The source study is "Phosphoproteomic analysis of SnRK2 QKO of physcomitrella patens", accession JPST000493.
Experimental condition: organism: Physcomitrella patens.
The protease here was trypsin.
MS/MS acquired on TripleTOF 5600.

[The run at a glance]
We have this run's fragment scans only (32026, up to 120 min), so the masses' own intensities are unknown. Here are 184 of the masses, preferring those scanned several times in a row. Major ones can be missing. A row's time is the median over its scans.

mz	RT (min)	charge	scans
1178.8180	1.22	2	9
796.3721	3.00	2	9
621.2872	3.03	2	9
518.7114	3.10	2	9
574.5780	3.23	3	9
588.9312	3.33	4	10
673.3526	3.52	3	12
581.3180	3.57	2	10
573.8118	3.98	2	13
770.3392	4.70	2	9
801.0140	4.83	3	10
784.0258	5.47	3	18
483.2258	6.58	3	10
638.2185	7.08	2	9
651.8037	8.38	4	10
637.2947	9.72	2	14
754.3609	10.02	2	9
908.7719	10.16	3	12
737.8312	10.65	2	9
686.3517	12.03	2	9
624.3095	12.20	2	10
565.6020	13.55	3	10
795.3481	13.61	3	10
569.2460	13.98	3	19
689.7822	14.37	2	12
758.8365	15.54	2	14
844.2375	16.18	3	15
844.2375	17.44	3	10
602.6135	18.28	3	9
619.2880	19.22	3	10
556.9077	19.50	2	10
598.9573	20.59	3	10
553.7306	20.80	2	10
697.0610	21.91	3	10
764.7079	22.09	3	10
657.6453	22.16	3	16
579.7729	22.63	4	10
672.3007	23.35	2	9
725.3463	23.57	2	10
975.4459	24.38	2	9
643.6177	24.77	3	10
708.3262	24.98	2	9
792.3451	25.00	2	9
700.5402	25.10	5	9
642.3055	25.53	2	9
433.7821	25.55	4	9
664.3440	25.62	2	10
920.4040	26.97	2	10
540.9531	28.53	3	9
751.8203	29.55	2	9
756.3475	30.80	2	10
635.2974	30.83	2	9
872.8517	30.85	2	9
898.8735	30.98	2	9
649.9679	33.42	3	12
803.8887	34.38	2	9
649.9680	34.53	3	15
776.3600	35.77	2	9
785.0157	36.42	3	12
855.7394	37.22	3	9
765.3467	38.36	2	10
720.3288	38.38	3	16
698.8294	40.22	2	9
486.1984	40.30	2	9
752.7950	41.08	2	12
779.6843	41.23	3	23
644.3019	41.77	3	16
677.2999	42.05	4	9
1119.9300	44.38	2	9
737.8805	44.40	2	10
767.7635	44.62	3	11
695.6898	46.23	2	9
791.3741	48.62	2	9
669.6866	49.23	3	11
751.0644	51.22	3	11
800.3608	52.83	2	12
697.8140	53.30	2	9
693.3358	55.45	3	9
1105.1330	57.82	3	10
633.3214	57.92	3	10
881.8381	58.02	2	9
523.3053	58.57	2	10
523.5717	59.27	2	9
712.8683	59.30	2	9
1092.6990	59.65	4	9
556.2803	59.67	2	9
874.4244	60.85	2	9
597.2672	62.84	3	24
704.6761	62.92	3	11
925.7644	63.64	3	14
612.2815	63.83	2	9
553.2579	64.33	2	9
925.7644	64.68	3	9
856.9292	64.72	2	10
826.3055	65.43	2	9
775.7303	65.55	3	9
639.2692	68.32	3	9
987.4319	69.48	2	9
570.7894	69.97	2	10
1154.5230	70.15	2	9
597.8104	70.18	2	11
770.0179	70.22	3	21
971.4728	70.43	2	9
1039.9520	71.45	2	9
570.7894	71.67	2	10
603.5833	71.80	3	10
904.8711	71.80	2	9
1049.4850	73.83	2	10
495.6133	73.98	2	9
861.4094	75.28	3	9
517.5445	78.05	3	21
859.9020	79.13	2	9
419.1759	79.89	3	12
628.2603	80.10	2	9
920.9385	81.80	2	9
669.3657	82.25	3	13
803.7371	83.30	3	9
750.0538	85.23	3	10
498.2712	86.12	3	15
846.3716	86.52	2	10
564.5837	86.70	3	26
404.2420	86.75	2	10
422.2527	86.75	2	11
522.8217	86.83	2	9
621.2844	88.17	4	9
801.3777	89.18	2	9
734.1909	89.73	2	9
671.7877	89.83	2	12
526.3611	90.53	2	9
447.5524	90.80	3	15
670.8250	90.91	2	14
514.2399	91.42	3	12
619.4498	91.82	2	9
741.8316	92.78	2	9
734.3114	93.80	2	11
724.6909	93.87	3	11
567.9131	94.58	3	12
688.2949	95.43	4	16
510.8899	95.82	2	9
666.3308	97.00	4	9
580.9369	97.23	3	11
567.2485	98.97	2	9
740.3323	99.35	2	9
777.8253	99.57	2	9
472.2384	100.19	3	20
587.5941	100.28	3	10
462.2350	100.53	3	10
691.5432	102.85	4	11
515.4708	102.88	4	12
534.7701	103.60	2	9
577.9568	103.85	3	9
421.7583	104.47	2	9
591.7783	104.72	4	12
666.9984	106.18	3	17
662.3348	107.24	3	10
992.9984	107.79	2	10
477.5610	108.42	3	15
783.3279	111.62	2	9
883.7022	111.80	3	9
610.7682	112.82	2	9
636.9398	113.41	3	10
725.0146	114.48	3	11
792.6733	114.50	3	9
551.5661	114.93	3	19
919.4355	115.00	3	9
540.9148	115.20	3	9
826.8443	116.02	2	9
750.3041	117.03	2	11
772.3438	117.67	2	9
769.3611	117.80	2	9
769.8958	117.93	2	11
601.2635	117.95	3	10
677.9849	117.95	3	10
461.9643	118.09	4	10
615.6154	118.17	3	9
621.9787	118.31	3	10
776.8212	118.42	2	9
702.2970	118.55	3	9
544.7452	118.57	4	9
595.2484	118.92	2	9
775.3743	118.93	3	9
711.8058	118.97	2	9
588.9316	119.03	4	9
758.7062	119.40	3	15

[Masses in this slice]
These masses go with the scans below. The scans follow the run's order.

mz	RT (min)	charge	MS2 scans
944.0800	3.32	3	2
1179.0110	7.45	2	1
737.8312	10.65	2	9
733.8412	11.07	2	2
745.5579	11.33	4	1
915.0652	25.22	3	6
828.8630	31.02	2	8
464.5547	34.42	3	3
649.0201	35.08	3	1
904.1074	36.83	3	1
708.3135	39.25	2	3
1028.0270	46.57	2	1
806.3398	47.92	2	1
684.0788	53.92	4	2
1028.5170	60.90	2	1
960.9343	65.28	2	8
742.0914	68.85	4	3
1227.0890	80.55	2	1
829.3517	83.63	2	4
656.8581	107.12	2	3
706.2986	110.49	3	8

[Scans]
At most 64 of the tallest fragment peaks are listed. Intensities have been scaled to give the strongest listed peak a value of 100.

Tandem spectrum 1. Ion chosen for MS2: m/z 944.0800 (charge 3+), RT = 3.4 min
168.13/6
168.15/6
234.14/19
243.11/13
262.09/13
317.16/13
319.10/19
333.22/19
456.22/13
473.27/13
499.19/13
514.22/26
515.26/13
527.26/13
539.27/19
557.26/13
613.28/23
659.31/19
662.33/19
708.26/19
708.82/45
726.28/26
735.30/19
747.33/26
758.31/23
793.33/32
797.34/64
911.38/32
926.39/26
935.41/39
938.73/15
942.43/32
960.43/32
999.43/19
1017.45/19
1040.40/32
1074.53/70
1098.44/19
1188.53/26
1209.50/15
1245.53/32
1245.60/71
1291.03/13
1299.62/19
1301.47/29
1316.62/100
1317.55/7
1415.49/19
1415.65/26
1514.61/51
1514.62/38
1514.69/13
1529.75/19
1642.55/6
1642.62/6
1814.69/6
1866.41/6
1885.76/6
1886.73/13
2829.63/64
Candidate sequences:
#1 RETS(ph)TAANEGGM(ox)NVAGNEPSVDDVVSK	55%
#2 RET(ph)STAANEGGM(ox)NVAGNEPSVDDVVSK	30%
#3 RETST(ph)AANEGGM(ox)NVAGNEPSVDDVVSK	15%
Marked peaks (top candidate): 1316.62 y13+, 1245.60 y12+, 1074.53 y10+, 1514.61 b14+, 708.82 b14-H3PO4++, 793.33 b15++, 942.43 b9-H3PO4+, 960.43 y19++, 1040.40 b9+, 1301.47 b12+, 726.28 b6+, 613.28 internal-PSVDDV, 333.22 y3+, 662.33 y6+, 708.26 b13++, 1017.45 y20++, 1299.62 y13-NH3+, 1529.75 y15+, 243.11 internal-AGN, 262.09 internal-M(ox)N, 456.22 b4-H3PO4+, 557.26 b5-H3PO4+, 1317.55 b13-H3PO4+, 1885.76 b18+

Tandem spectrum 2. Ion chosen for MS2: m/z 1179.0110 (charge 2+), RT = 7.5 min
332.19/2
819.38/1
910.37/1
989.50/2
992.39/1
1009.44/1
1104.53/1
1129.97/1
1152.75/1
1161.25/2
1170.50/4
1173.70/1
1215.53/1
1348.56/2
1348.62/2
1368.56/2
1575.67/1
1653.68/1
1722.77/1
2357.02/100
Candidate sequences:
#1 VSNNGYM(ox)QVDEDGIDDASVNAK	90%
Marked peaks: 1170.50 p-NH3++, 989.50 y10+, 1368.56 b12+, 332.19 y3+, 1722.77 y16+, 819.38 y8+, 910.37 b8+, 1009.44 b9+, 1104.53 y11+, 1215.53 y12-H2O+, 1653.68 b15+

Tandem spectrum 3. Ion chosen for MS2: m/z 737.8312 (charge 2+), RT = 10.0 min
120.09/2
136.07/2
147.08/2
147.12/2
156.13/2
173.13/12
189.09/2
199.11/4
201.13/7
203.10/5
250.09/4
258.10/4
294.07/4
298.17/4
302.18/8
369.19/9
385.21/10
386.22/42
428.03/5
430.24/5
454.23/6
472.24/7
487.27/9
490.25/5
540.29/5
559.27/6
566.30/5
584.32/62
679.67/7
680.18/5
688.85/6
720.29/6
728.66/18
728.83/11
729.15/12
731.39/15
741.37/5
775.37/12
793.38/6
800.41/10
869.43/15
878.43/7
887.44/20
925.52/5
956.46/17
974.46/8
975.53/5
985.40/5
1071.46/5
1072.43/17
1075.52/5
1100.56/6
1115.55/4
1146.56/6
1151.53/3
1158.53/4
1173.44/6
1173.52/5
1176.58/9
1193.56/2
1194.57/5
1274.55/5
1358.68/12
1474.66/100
Candidate sequences:
#1 SLTTSSS(ph)FPTPGGR	75%
#2 SLTTSS(ph)SFPTPGGR	20%
Marked peaks (top candidate): 584.32 y6+, 386.22 y4+, 887.44 y9-H3PO4+, 1072.43 y10+, 731.39 y7+, 173.13 a2+, 728.83 p-H2O++, 385.21 b4-H2O+, 800.41 y8-H3PO4+, 369.19 y4-NH3+, 1176.58 y12-H3PO4+, 487.27 y5+, 302.18 b3+, 974.46 y10-H3PO4+, 201.13 b2+, 472.24 b5-H2O+, 559.27 b6-H2O+, 688.85 p-H3PO4++, 793.38 b8-H3PO4+, 1075.52 y11-H3PO4+, 490.25 b5+, 566.30 y6-H2O+, 985.40 y9+, 1071.46 b10-H2O+, 1173.52 y11+, 1274.55 y12+

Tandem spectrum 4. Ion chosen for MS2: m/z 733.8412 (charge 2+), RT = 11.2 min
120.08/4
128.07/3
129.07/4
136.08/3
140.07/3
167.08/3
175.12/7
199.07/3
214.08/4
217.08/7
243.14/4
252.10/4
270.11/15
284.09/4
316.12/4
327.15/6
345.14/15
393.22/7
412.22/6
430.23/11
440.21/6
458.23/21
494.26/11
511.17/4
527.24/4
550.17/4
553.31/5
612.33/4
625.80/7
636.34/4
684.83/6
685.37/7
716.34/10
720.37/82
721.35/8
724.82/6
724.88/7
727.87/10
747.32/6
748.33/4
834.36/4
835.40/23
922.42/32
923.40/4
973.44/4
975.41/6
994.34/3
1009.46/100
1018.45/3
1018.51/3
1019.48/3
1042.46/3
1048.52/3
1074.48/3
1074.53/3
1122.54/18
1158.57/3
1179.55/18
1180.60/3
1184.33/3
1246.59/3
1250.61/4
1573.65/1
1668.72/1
Candidate sequences:
#1 DTAGLSSDPETFAR	99%
Marked peaks: 1009.46 y9+, 720.37 y6+, 922.42 y8+, 835.40 y7+, 458.23 b5+, 1179.55 y11+, 1122.54 y10+, 345.14 b4+, 270.11 b3-H2O+, 430.23 a5+, 393.22 y3+, 175.12 y1+, 217.08 b2+, 625.80 y12++, 440.21 b5-H2O+, 747.32 b8+, 120.08 Imm-F, 527.24 b6-H2O+, 1250.61 y12+, 199.07 b2-H2O+, 1074.48 b11+

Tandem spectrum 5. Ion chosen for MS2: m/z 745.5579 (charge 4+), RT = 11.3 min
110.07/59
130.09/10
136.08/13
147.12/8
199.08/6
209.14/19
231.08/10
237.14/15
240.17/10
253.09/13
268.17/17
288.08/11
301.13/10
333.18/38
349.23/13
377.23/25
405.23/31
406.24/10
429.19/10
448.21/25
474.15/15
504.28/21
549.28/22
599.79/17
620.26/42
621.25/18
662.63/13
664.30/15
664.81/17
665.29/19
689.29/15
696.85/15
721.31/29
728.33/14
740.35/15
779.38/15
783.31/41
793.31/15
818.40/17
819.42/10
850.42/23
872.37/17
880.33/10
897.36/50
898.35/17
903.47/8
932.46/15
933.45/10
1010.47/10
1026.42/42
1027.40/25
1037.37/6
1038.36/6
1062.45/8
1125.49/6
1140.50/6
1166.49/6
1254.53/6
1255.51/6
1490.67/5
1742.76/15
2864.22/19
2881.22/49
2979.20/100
Candidate sequences:
#1 S(ph)VVHVQADNHEEYHDLENYGDDGEK	99%
Marked peaks: 110.07 Imm-H, 897.36 y8+, 620.26 y6+, 1026.42 y9+, 783.31 y7+, 333.18 y3+, 405.23 b4-H3PO4+, 448.21 y4+, 818.40 b8-H3PO4+, 898.35 y15-NH3++, 268.17 b3-H3PO4+, 599.79 b11-H3PO4++, 932.46 b9-H3PO4+, 237.14 internal-VH, 664.30 b12-H3PO4++, 793.31 y20+++, 1742.76 b15-H3PO4+, 136.08 Imm-Y, 130.09 y1-NH3+, 301.13 internal-YH, 880.33 y8-NH3+, 1254.53 y11+, 1490.67 b13-H3PO4+

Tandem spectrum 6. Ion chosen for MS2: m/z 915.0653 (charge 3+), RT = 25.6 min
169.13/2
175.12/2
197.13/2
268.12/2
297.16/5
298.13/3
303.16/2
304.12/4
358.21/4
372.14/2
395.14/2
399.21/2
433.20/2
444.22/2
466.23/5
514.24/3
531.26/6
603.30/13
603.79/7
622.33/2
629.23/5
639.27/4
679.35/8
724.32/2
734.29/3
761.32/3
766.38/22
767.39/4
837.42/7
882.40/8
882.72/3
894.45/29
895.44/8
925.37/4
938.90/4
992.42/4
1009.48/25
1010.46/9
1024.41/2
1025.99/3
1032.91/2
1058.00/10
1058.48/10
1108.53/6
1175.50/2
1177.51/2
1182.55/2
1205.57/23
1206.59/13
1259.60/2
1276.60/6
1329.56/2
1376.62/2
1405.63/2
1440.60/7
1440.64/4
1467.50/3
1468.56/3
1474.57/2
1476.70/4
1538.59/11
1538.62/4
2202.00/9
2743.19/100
Candidate sequences:
#1 LNSFS(ph)PAAM(ox)HDAEAPVDGASGGVYQR	60%
#2 LNS(ph)FSPAAM(ox)HDAEAPVDGASGGVYQR	40%
Marked peaks (top candidate): 2743.19 p+, 894.45 y9+, 1009.48 y10+, 1205.57 y12+, 766.38 y7+, 603.30 y12++, 1538.59 b14+, 1058.00 y21++, 679.35 y6+, 882.40 p-H3PO4+++, 837.42 y8+, 531.26 b5-H3PO4+, 1108.53 y11+, 297.16 b3-H2O+, 466.23 y3+, 629.23 b5+, 1476.70 y15+, 925.37 b17++, 1440.64 b14-H3PO4+, 734.29 b13++, 622.33 y5+, 175.12 y1+, 1024.41 b20-NH3++, 1032.91 b20++, 197.13 internal-PV, 444.22 b4-H2O+, 1259.60 y13-NH3+

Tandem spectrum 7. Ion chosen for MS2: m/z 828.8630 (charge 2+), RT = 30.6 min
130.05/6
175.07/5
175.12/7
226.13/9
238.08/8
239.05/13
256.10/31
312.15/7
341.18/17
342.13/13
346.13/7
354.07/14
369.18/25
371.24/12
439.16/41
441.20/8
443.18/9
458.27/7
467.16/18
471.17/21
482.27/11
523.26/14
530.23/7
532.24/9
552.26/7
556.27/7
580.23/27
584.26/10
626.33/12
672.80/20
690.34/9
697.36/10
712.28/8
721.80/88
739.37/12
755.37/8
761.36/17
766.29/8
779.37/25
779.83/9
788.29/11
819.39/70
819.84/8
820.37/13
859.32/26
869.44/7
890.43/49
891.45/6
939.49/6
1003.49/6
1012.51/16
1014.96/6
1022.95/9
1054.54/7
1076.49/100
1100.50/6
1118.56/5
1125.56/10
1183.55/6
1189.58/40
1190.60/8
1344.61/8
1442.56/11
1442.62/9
Candidate sequences:
#1 S(ph)ADIIGEAPM(ox)EDAIK isolated at M+1	55%
Marked peaks: 1076.49 y10+, 819.39 y7+, 890.43 y8+, 439.16 a4+, 1189.58 y11+, 256.10 b3-H3PO4+, 580.23 b5+, 369.18 b4-H3PO4+, 779.37 p-H3PO4++, 467.16 b4+, 354.07 b3+, 239.05 b2+, 739.37 b8-H3PO4+, 482.27 b5-H3PO4+, 766.29 b7+, 819.84 p-NH3++, 530.23 y10-NH3++

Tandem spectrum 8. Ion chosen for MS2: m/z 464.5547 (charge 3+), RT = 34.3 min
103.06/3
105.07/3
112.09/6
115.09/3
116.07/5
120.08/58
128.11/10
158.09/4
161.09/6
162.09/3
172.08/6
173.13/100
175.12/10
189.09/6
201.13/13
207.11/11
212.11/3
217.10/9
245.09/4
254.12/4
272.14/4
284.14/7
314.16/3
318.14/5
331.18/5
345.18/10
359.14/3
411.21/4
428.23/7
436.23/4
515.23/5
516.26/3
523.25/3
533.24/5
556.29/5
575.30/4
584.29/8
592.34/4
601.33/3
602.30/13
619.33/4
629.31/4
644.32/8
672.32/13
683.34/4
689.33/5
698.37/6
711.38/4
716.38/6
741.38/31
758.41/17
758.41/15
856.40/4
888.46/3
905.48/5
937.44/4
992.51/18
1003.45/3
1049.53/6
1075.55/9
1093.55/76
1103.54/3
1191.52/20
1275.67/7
Candidate sequences:
#1 SITSFPS(ph)FNRR	99%
Marked peaks: 173.13 a2+, 1093.55 y9-H3PO4+, 120.08 Imm-F, 1191.52 y9+, 992.51 y8-H3PO4+, 758.41 y6-H3PO4+, 201.13 b2+, 175.12 y1+, 428.23 y3-NH3+, 112.09 Imm-R-NH3, 331.18 y5-H3PO4++, 905.48 y7-H3PO4+, 158.09 y1-NH3+, 575.30 y4-NH3+, 592.34 y4+, 856.40 y6+, 1003.45 y7+

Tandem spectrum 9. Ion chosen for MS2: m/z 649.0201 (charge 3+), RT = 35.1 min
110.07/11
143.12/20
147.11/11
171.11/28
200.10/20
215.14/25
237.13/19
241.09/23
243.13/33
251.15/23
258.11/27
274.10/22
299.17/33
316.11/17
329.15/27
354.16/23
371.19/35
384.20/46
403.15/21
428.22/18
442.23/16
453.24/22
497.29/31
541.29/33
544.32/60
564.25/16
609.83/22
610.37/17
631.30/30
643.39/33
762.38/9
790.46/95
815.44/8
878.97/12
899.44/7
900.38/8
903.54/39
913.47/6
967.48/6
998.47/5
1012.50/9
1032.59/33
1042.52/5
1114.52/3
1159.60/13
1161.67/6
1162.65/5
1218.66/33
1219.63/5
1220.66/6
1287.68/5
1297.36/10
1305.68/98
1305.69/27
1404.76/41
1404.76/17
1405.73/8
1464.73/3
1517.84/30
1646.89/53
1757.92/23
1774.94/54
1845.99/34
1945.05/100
Candidate sequences:
#1 VAQELVSGEEIFVHLFK	99%
Marked peaks: 1945.05 p+, 790.46 y6+, 544.32 y4+, 1774.94 y15+, 1646.89 y14+, 384.20 internal-FVH, 1404.76 y12+, 903.54 y7+, 1845.99 y16+, 1032.59 y8+, 643.39 y5+, 243.13 internal-EL, 299.17 b3+, 1218.66 y10+, 541.29 b5+, 497.29 internal-IFVH, 1517.84 y13+, 171.11 b2+, 329.15 internal-AQE, 258.11 internal-QE, 1305.69 y11+, 251.15 internal-HL, 1757.92 y15-NH3+, 274.10 internal-SGE, 609.83 y10++, 403.15 internal-SGEE, 143.12 a2+, 200.10 internal-AQ, 428.22 b4+, 878.97 y15-H2O++, 110.07 Imm-H, 147.11 y1+, 815.44 y14-NH3++, 913.47 b9+, 1042.52 b10+, 1287.68 y11-H2O+

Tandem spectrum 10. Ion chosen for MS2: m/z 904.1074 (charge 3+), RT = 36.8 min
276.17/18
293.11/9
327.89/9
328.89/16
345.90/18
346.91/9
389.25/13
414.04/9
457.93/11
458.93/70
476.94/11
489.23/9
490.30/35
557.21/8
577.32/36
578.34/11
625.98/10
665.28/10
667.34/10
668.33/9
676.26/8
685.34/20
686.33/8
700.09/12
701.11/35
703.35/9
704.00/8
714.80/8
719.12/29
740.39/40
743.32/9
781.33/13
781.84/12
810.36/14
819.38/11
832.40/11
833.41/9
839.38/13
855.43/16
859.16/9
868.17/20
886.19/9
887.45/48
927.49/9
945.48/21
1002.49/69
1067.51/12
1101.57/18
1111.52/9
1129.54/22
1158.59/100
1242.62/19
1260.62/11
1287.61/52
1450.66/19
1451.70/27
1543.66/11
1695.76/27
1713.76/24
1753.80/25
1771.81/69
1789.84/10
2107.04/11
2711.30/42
Candidate sequences:
#1 STAQTTIEIDSLYEGVDFYSTITR	99%
Marked peaks: 1158.59 y10+, 1002.49 y8+, 1287.61 y11+, 887.45 y7+, 740.39 y6+, 577.32 y5+, 490.30 y4+, 1129.54 b11-H2O+, 945.48 b9+, 685.34 b7-H2O+, 1450.66 y12+, 1242.62 b12-H2O+, 1101.57 y9+, 276.17 y2+, 389.25 y3+, 832.40 b8+, 1260.62 b12+, 703.35 b7+, 489.23 b5+, 927.49 b9-H2O+, 686.33 b7-NH3+

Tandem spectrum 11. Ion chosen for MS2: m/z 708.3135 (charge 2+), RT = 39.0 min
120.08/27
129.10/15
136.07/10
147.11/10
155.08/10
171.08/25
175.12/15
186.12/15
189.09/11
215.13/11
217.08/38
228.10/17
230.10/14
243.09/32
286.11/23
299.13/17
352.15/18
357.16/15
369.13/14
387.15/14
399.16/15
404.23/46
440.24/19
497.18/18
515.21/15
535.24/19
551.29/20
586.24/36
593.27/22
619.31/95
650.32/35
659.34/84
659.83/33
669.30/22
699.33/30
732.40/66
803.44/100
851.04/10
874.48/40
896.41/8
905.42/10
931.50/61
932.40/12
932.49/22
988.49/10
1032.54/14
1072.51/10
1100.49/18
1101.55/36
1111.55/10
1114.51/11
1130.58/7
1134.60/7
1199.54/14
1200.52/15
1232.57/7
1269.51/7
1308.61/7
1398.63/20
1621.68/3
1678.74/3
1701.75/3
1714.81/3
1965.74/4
Candidate sequences:
#1 SES(ph)TGAALSQWAK	99%
Marked peaks: 803.44 y7+, 619.31 y5+, 659.34 p-H3PO4++, 732.40 y6+, 931.50 y9+, 404.23 y3+, 874.48 y8+, 217.08 b2+, 1101.55 y11-H3PO4+, 586.24 b7-H3PO4+, 699.33 b8-H3PO4+, 286.11 b3-H3PO4+, 551.29 y11-H3PO4++, 1100.49 b11-H3PO4+, 515.21 b6-H3PO4+, 387.15 b4-H3PO4+, 1032.54 y10+, 1199.54 y11+, 189.09 a2+, 147.11 y1+, 1269.51 b12+

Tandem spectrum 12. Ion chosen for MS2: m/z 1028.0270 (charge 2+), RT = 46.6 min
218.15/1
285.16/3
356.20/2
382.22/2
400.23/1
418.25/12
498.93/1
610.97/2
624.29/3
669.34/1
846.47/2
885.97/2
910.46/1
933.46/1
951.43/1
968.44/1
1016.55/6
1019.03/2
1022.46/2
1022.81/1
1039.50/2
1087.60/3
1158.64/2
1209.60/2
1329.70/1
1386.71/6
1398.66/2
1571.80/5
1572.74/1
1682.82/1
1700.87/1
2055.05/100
Candidate sequences:
#1 NGLAQGQGGNAAGIDEALTVAK	90%
Marked peaks: 2055.05 p+, 1386.71 y15+, 1016.55 y10+, 1571.80 y17+, 1087.60 y11+, 285.16 b3+, 356.20 b4+, 1022.46 b12-NH3+, 1158.64 y12+, 1039.50 b12+, 885.97 y19++, 1019.03 p-H2O++, 846.47 y8+, 1209.60 b14+, 1329.70 y14+, 669.34 b7+, 968.44 b11+, 218.15 y2+, 951.43 b11-NH3+, 1682.82 y18-NH3+

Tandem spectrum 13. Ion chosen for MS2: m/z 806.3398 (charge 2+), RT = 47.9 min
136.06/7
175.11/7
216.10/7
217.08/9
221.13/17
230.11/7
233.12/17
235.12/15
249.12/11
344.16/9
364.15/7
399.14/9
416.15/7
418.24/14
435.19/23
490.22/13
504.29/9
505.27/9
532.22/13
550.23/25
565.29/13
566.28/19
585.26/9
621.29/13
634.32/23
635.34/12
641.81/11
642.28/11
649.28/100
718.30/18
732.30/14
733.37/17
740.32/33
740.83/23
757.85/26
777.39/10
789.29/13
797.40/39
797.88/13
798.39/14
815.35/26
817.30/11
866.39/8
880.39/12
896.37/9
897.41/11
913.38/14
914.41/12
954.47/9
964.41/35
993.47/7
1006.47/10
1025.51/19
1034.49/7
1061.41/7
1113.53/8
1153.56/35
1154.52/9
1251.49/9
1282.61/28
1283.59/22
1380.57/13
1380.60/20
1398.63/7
Candidate sequences: unidentified

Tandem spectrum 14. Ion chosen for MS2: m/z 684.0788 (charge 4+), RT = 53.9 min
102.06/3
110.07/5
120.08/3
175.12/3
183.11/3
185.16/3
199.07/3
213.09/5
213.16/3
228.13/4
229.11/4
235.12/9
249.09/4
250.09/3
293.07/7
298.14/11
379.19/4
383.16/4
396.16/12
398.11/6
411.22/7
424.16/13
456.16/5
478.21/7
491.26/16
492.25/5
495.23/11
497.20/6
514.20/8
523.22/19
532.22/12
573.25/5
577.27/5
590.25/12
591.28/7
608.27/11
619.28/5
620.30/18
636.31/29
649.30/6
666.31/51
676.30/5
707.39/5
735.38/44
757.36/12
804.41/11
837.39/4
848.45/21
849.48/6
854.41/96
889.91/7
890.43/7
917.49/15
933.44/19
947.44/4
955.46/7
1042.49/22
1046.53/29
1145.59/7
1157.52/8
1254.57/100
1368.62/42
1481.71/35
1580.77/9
Candidate sequences: no peptide assigned

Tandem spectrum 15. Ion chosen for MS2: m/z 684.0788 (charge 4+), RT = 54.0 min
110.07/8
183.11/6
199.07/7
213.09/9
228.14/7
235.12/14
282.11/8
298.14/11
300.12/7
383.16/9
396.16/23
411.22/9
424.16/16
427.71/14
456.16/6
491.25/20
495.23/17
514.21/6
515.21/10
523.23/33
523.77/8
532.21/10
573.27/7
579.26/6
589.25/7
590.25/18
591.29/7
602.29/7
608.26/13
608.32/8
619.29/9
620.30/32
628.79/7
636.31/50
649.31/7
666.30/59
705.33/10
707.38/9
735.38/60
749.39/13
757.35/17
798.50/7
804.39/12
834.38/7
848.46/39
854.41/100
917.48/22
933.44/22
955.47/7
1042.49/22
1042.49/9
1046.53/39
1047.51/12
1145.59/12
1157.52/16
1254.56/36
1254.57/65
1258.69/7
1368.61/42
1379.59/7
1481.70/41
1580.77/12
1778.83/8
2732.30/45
Candidate sequences: no confident match

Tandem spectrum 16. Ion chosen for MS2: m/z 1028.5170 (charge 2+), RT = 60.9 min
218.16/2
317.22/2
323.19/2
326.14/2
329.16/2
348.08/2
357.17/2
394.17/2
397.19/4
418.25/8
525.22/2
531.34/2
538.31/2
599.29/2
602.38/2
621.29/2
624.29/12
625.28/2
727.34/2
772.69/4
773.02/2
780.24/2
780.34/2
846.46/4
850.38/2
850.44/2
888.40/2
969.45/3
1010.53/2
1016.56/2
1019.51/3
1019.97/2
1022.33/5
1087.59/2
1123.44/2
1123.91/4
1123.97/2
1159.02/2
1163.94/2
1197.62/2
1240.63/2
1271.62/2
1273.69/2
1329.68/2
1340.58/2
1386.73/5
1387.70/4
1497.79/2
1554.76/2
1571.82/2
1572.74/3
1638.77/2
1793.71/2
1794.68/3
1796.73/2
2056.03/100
Relative to scan 12, this peptide measures about 0.98 Da heavier. Recurring here: that scan's y8+, y10+, y11+, y14+, y15+ and y17+. Moved by the same mass: that scan's b4+ to 357.17.
Candidate sequences:
#1 N(deam)GLAQGQGGNAAGIDEALTVAK	90%
Marked peaks: 2056.03 p+, 1386.73 y15+, 846.46 y8+, 969.45 b11+, 1019.51 p-H2O++, 1329.68 y14+, 1571.82 y17+, 525.22 b6-NH3+, 531.34 y5+, 602.38 y6+, 727.34 b8+, 850.44 y18++, 1016.56 y10+, 1087.59 y11+, 317.22 y3+, 357.17 b4+, 1554.76 y17-NH3+, 1638.77 b18+

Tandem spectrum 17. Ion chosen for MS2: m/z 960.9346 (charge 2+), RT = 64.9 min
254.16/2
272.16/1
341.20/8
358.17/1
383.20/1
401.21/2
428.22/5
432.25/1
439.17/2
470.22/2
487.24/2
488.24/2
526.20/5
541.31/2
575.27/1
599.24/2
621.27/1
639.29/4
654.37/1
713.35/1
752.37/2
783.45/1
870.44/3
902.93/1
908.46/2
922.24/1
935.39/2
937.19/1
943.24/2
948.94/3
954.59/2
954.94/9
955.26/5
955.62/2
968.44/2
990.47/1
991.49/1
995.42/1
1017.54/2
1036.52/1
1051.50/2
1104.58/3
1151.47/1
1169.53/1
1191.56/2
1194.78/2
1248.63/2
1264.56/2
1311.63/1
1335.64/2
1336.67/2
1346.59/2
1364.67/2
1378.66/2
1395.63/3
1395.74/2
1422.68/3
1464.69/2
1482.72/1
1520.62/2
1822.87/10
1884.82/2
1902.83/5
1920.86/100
Candidate sequences:
#1 LGTESSGSSFSEILSPS(ph)R	95%
Marked peaks: 1920.86 p+, 341.20 y3-H3PO4+, 428.22 y4-H3PO4+, 526.20 y4+, 639.29 y5+, 1422.68 y14-H3PO4+, 1104.58 y10-H3PO4+, 541.31 y5-H3PO4+, 1017.54 y9-H3PO4+, 1464.69 b15-H2O+, 752.37 y6+, 1264.56 b13-H2O+, 439.17 y3+, 968.44 y8+, 401.21 b4+, 488.24 b5+, 470.22 b5-H2O+, 1335.64 y13-H3PO4+, 1346.59 y12+, 1248.63 y12-H3PO4+, 783.45 y7-H3PO4+, 272.16 b3+, 383.20 b4-H2O+, 1482.72 b15+, 575.27 b6+, 621.27 y5-H2O+, 1151.47 b12-H2O+

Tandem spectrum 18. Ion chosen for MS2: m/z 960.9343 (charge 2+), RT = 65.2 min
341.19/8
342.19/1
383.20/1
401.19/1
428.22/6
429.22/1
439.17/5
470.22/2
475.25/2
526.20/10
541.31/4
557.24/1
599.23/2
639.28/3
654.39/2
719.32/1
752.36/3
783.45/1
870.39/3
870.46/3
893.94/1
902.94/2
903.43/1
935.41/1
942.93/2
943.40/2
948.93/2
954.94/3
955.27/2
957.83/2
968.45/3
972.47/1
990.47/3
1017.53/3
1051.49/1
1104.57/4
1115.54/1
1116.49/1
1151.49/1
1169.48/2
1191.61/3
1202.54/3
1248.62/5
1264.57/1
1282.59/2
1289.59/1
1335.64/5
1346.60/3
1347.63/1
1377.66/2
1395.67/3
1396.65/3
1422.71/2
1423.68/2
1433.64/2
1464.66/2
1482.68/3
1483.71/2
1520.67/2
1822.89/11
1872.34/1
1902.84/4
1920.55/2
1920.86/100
The same precursor as scan 17 and at about the same time. Shared peaks include scan 17's y3+, y4+, y5+, y6+, y8+ and y12+.
Candidate sequences:
#1 LGTESSGSSFSEILSPS(ph)R	98%
Marked peaks: 1920.86 p+, 526.20 y4+, 341.19 y3-H3PO4+, 428.22 y4-H3PO4+, 1248.62 y12-H3PO4+, 439.17 y3+, 1335.64 y13-H3PO4+, 541.31 y5-H3PO4+, 1104.57 y10-H3PO4+, 1395.67 b14+, 1202.54 y10+, 752.36 y6+, 968.45 y8+, 1482.68 b15+, 1017.53 y9-H3PO4+, 639.28 y5+, 1191.61 y11-H3PO4+, 1346.60 y12+, 870.46 y8-H3PO4+, 1282.59 b13+, 1520.67 y14+, 1422.71 y14-H3PO4+, 470.22 b5-H2O+, 1169.48 b12+, 1464.66 b15-H2O+, 654.39 y6-H3PO4+, 1377.66 b14-H2O+, 1433.64 y13+, 1151.49 b12-H2O+, 1289.59 y11+, 935.41 b10-H2O+, 719.32 b8+, 1264.57 b13-H2O+, 783.45 y7-H3PO4+

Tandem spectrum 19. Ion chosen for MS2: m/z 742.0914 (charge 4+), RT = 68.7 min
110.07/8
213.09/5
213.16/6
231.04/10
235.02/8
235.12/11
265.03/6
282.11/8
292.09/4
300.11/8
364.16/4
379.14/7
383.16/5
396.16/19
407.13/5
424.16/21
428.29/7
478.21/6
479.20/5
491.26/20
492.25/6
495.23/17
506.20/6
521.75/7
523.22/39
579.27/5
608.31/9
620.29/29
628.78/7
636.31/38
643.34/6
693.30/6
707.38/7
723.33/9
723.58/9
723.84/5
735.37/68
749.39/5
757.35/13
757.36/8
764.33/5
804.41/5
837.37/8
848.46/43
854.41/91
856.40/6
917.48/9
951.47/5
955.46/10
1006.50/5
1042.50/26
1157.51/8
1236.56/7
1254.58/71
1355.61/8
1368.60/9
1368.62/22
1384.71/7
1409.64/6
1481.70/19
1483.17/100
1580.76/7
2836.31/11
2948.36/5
Candidate sequences:
#1 GDNHVLVLC(gsh)EVLNPDSTPHETNTR	85%
Marked peaks: 1483.17 p++, 854.41 y7+, 1254.58 y11+, 735.37 b7+, 848.46 b8+, 523.22 b5+, 636.31 b6+, 620.29 y5+, 1042.50 y9+, 1368.62 y12+, 424.16 b4+, 491.26 y4+, 1481.70 y13+, 495.23 a5+, 235.12 internal-PH, 955.46 y8+, 608.31 a6+, 757.36 y6+, 110.07 Imm-H, 837.37 y7-NH3+, 1157.51 y10+, 1580.76 y14+, 521.75 y9++, 628.78 b9++, 1236.56 y11-H2O+, 856.40 b13++, 693.30 b10++, 506.20 b5-NH3+, 407.13 b4-NH3+, 213.09 internal-PD, 579.27 y10++, 364.16 internal-PHE

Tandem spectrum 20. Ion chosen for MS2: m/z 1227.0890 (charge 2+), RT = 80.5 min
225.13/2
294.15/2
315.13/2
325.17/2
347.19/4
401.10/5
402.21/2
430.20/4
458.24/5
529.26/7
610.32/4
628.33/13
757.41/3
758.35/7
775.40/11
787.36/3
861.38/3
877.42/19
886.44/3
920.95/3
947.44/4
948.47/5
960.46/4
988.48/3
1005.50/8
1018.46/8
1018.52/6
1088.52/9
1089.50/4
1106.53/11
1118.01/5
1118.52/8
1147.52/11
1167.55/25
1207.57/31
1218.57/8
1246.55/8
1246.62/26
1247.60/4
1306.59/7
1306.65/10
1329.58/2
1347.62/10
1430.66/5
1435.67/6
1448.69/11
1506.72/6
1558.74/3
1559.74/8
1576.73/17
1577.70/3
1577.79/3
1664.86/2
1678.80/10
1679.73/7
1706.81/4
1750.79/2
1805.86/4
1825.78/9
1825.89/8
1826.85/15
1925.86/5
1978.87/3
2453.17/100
Candidate sequences:
#1 ATEQVVFGDAEVTTGASSDLQQVT	99%
Marked peaks: 2453.17 p+, 1207.57 y12+, 1246.62 b12+, 877.42 y8+, 1576.73 b16+, 628.33 b6+, 1448.69 b14+, 775.40 b7+, 1106.53 y11+, 1147.52 b11+, 1306.65 y13+, 1678.80 y17+, 1347.62 b13+, 1088.52 y11-H2O+, 1218.57 p-NH3++, 1018.46 b10+, 1005.50 y10+, 1559.74 b16-NH3+, 529.26 b5+, 758.35 b7-NH3+, 1506.72 y15+, 1435.67 y14+, 948.47 y9+, 1430.66 b14-H2O+, 1089.50 y11-NH3+, 347.19 y3+, 610.32 b6-H2O+, 947.44 b9+, 1558.74 b16-H2O+, 1750.79 b18+

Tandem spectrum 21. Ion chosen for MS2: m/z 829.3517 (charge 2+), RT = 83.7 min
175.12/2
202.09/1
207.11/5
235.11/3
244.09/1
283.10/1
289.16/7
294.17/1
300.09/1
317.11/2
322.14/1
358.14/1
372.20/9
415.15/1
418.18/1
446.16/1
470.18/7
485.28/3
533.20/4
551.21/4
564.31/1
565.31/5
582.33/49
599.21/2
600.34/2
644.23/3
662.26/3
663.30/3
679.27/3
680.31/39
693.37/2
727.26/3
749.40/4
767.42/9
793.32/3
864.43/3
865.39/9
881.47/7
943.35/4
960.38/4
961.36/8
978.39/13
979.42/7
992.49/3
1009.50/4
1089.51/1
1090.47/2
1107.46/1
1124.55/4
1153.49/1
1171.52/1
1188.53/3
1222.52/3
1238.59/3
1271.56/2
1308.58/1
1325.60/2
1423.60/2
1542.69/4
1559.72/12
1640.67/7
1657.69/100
Candidate sequences:
#1 SFSNDQNGQPLT(ph)NR	99%
Marked peaks: 1657.69 p+, 582.33 y5-H3PO4+, 680.31 y5+, 978.39 b9+, 372.20 y3-H3PO4+, 865.39 y7+, 767.42 y7-H3PO4+, 961.36 b9-NH3+, 881.47 y8-H3PO4+, 289.16 y2+, 470.18 y3+, 207.11 a2+, 960.38 b9-H2O+, 551.21 b5+, 533.20 b5-H2O+, 1124.55 y10-H3PO4+, 1188.53 b11+, 485.28 y4-H3PO4+, 235.11 b2+, 793.32 b7+, 1238.59 y11-H3PO4+, 679.27 b6+, 1222.52 y10+, 1423.60 y12+, 1090.47 y9-NH3+, 317.11 internal-SND, 1271.56 b12-H3PO4+, 175.12 y1+, 1325.60 y12-H3PO4+, 322.14 b3+, 358.14 internal-NDQ, 418.18 b4-H2O+, 244.09 internal-DQ

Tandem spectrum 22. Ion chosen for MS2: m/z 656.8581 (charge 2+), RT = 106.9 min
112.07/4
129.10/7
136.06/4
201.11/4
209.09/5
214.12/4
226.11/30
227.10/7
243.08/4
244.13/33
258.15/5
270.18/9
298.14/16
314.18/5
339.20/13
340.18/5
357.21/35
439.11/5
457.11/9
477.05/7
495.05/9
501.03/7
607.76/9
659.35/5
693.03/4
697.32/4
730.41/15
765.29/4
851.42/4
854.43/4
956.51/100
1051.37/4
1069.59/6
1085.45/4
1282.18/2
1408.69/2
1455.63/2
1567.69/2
Candidate sequences:
#1 DKIPEAIAEAQK	40%
#2 LHTGVGMIFLPQ	15%
Marked peaks (top candidate): 956.51 y9+, 357.21 b3+, 244.13 b2+, 298.14 internal-PEA, 730.41 y7+, 339.20 b3-H2O+, 129.10 y1-H2O+, 1069.59 y10+

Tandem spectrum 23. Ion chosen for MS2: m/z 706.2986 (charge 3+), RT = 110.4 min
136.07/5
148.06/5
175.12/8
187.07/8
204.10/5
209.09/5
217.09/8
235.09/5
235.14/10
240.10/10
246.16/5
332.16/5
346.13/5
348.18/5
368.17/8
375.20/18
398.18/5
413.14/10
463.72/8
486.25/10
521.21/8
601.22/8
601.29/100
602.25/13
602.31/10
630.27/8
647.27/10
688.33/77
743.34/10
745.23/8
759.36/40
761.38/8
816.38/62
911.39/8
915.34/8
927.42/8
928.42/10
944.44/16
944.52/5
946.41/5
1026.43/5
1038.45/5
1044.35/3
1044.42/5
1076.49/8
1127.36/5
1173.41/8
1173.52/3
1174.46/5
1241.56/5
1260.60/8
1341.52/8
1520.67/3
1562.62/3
Candidate sequences:
#1 VYS(ph)NSNLGEEQGASPEEAR	65%
#2 VYSNS(ph)NLGEEQGASPEEAR	35%
Marked peaks (top candidate): 601.29 y5+, 688.33 y6+, 816.38 y8+, 759.36 y7+, 375.20 y3+, 944.44 y9+, 235.14 a2+, 647.27 b6-H3PO4+, 175.12 y1+, 463.72 y9-H2O++, 630.27 y12++, 915.34 b8+, 927.42 y9-NH3+, 1341.52 b12-NH3+, 1044.42 b9+, 246.16 y2+, 332.16 b3-H3PO4+, 946.41 b9-H3PO4+, 1241.56 y12-H2O+

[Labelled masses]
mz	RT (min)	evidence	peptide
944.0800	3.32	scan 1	RETS(ph)TAANEGGM(ox)NVAGNEPSVDDVVSK (site uncertain)
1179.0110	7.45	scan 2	VSNNGYM(ox)QVDEDGIDDASVNAK
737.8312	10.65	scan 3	SLTTSSS(ph)FPTPGGR (site uncertain)
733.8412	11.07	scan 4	DTAGLSSDPETFAR
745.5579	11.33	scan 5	S(ph)VVHVQADNHEEYHDLENYGDDGEK
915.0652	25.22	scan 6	LNSFS(ph)PAAM(ox)HDAEAPVDGASGGVYQR (site uncertain)
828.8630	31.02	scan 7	S(ph)ADIIGEAPM(ox)EDAIK isolated at M+1 (uncertain)
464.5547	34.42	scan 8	SITSFPS(ph)FNRR
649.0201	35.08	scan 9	VAQELVSGEEIFVHLFK
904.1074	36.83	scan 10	STAQTTIEIDSLYEGVDFYSTITR
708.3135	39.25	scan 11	SES(ph)TGAALSQWAK
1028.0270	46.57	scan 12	NGLAQGQGGNAAGIDEALTVAK
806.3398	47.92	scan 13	unassigned
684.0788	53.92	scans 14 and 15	unassigned
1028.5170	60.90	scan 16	N(deam)GLAQGQGGNAAGIDEALTVAK
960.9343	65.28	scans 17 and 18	LGTESSGSSFSEILSPS(ph)R
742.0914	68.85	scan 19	GDNHVLVLC(gsh)EVLNPDSTPHETNTR
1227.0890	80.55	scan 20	ATEQVVFGDAEVTTGASSDLQQVT
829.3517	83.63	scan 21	SFSNDQNGQPLT(ph)NR
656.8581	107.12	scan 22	DKIPEAIAEAQK (only a guess)
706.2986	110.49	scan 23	VYS(ph)NSNLGEEQGASPEEAR (site uncertain)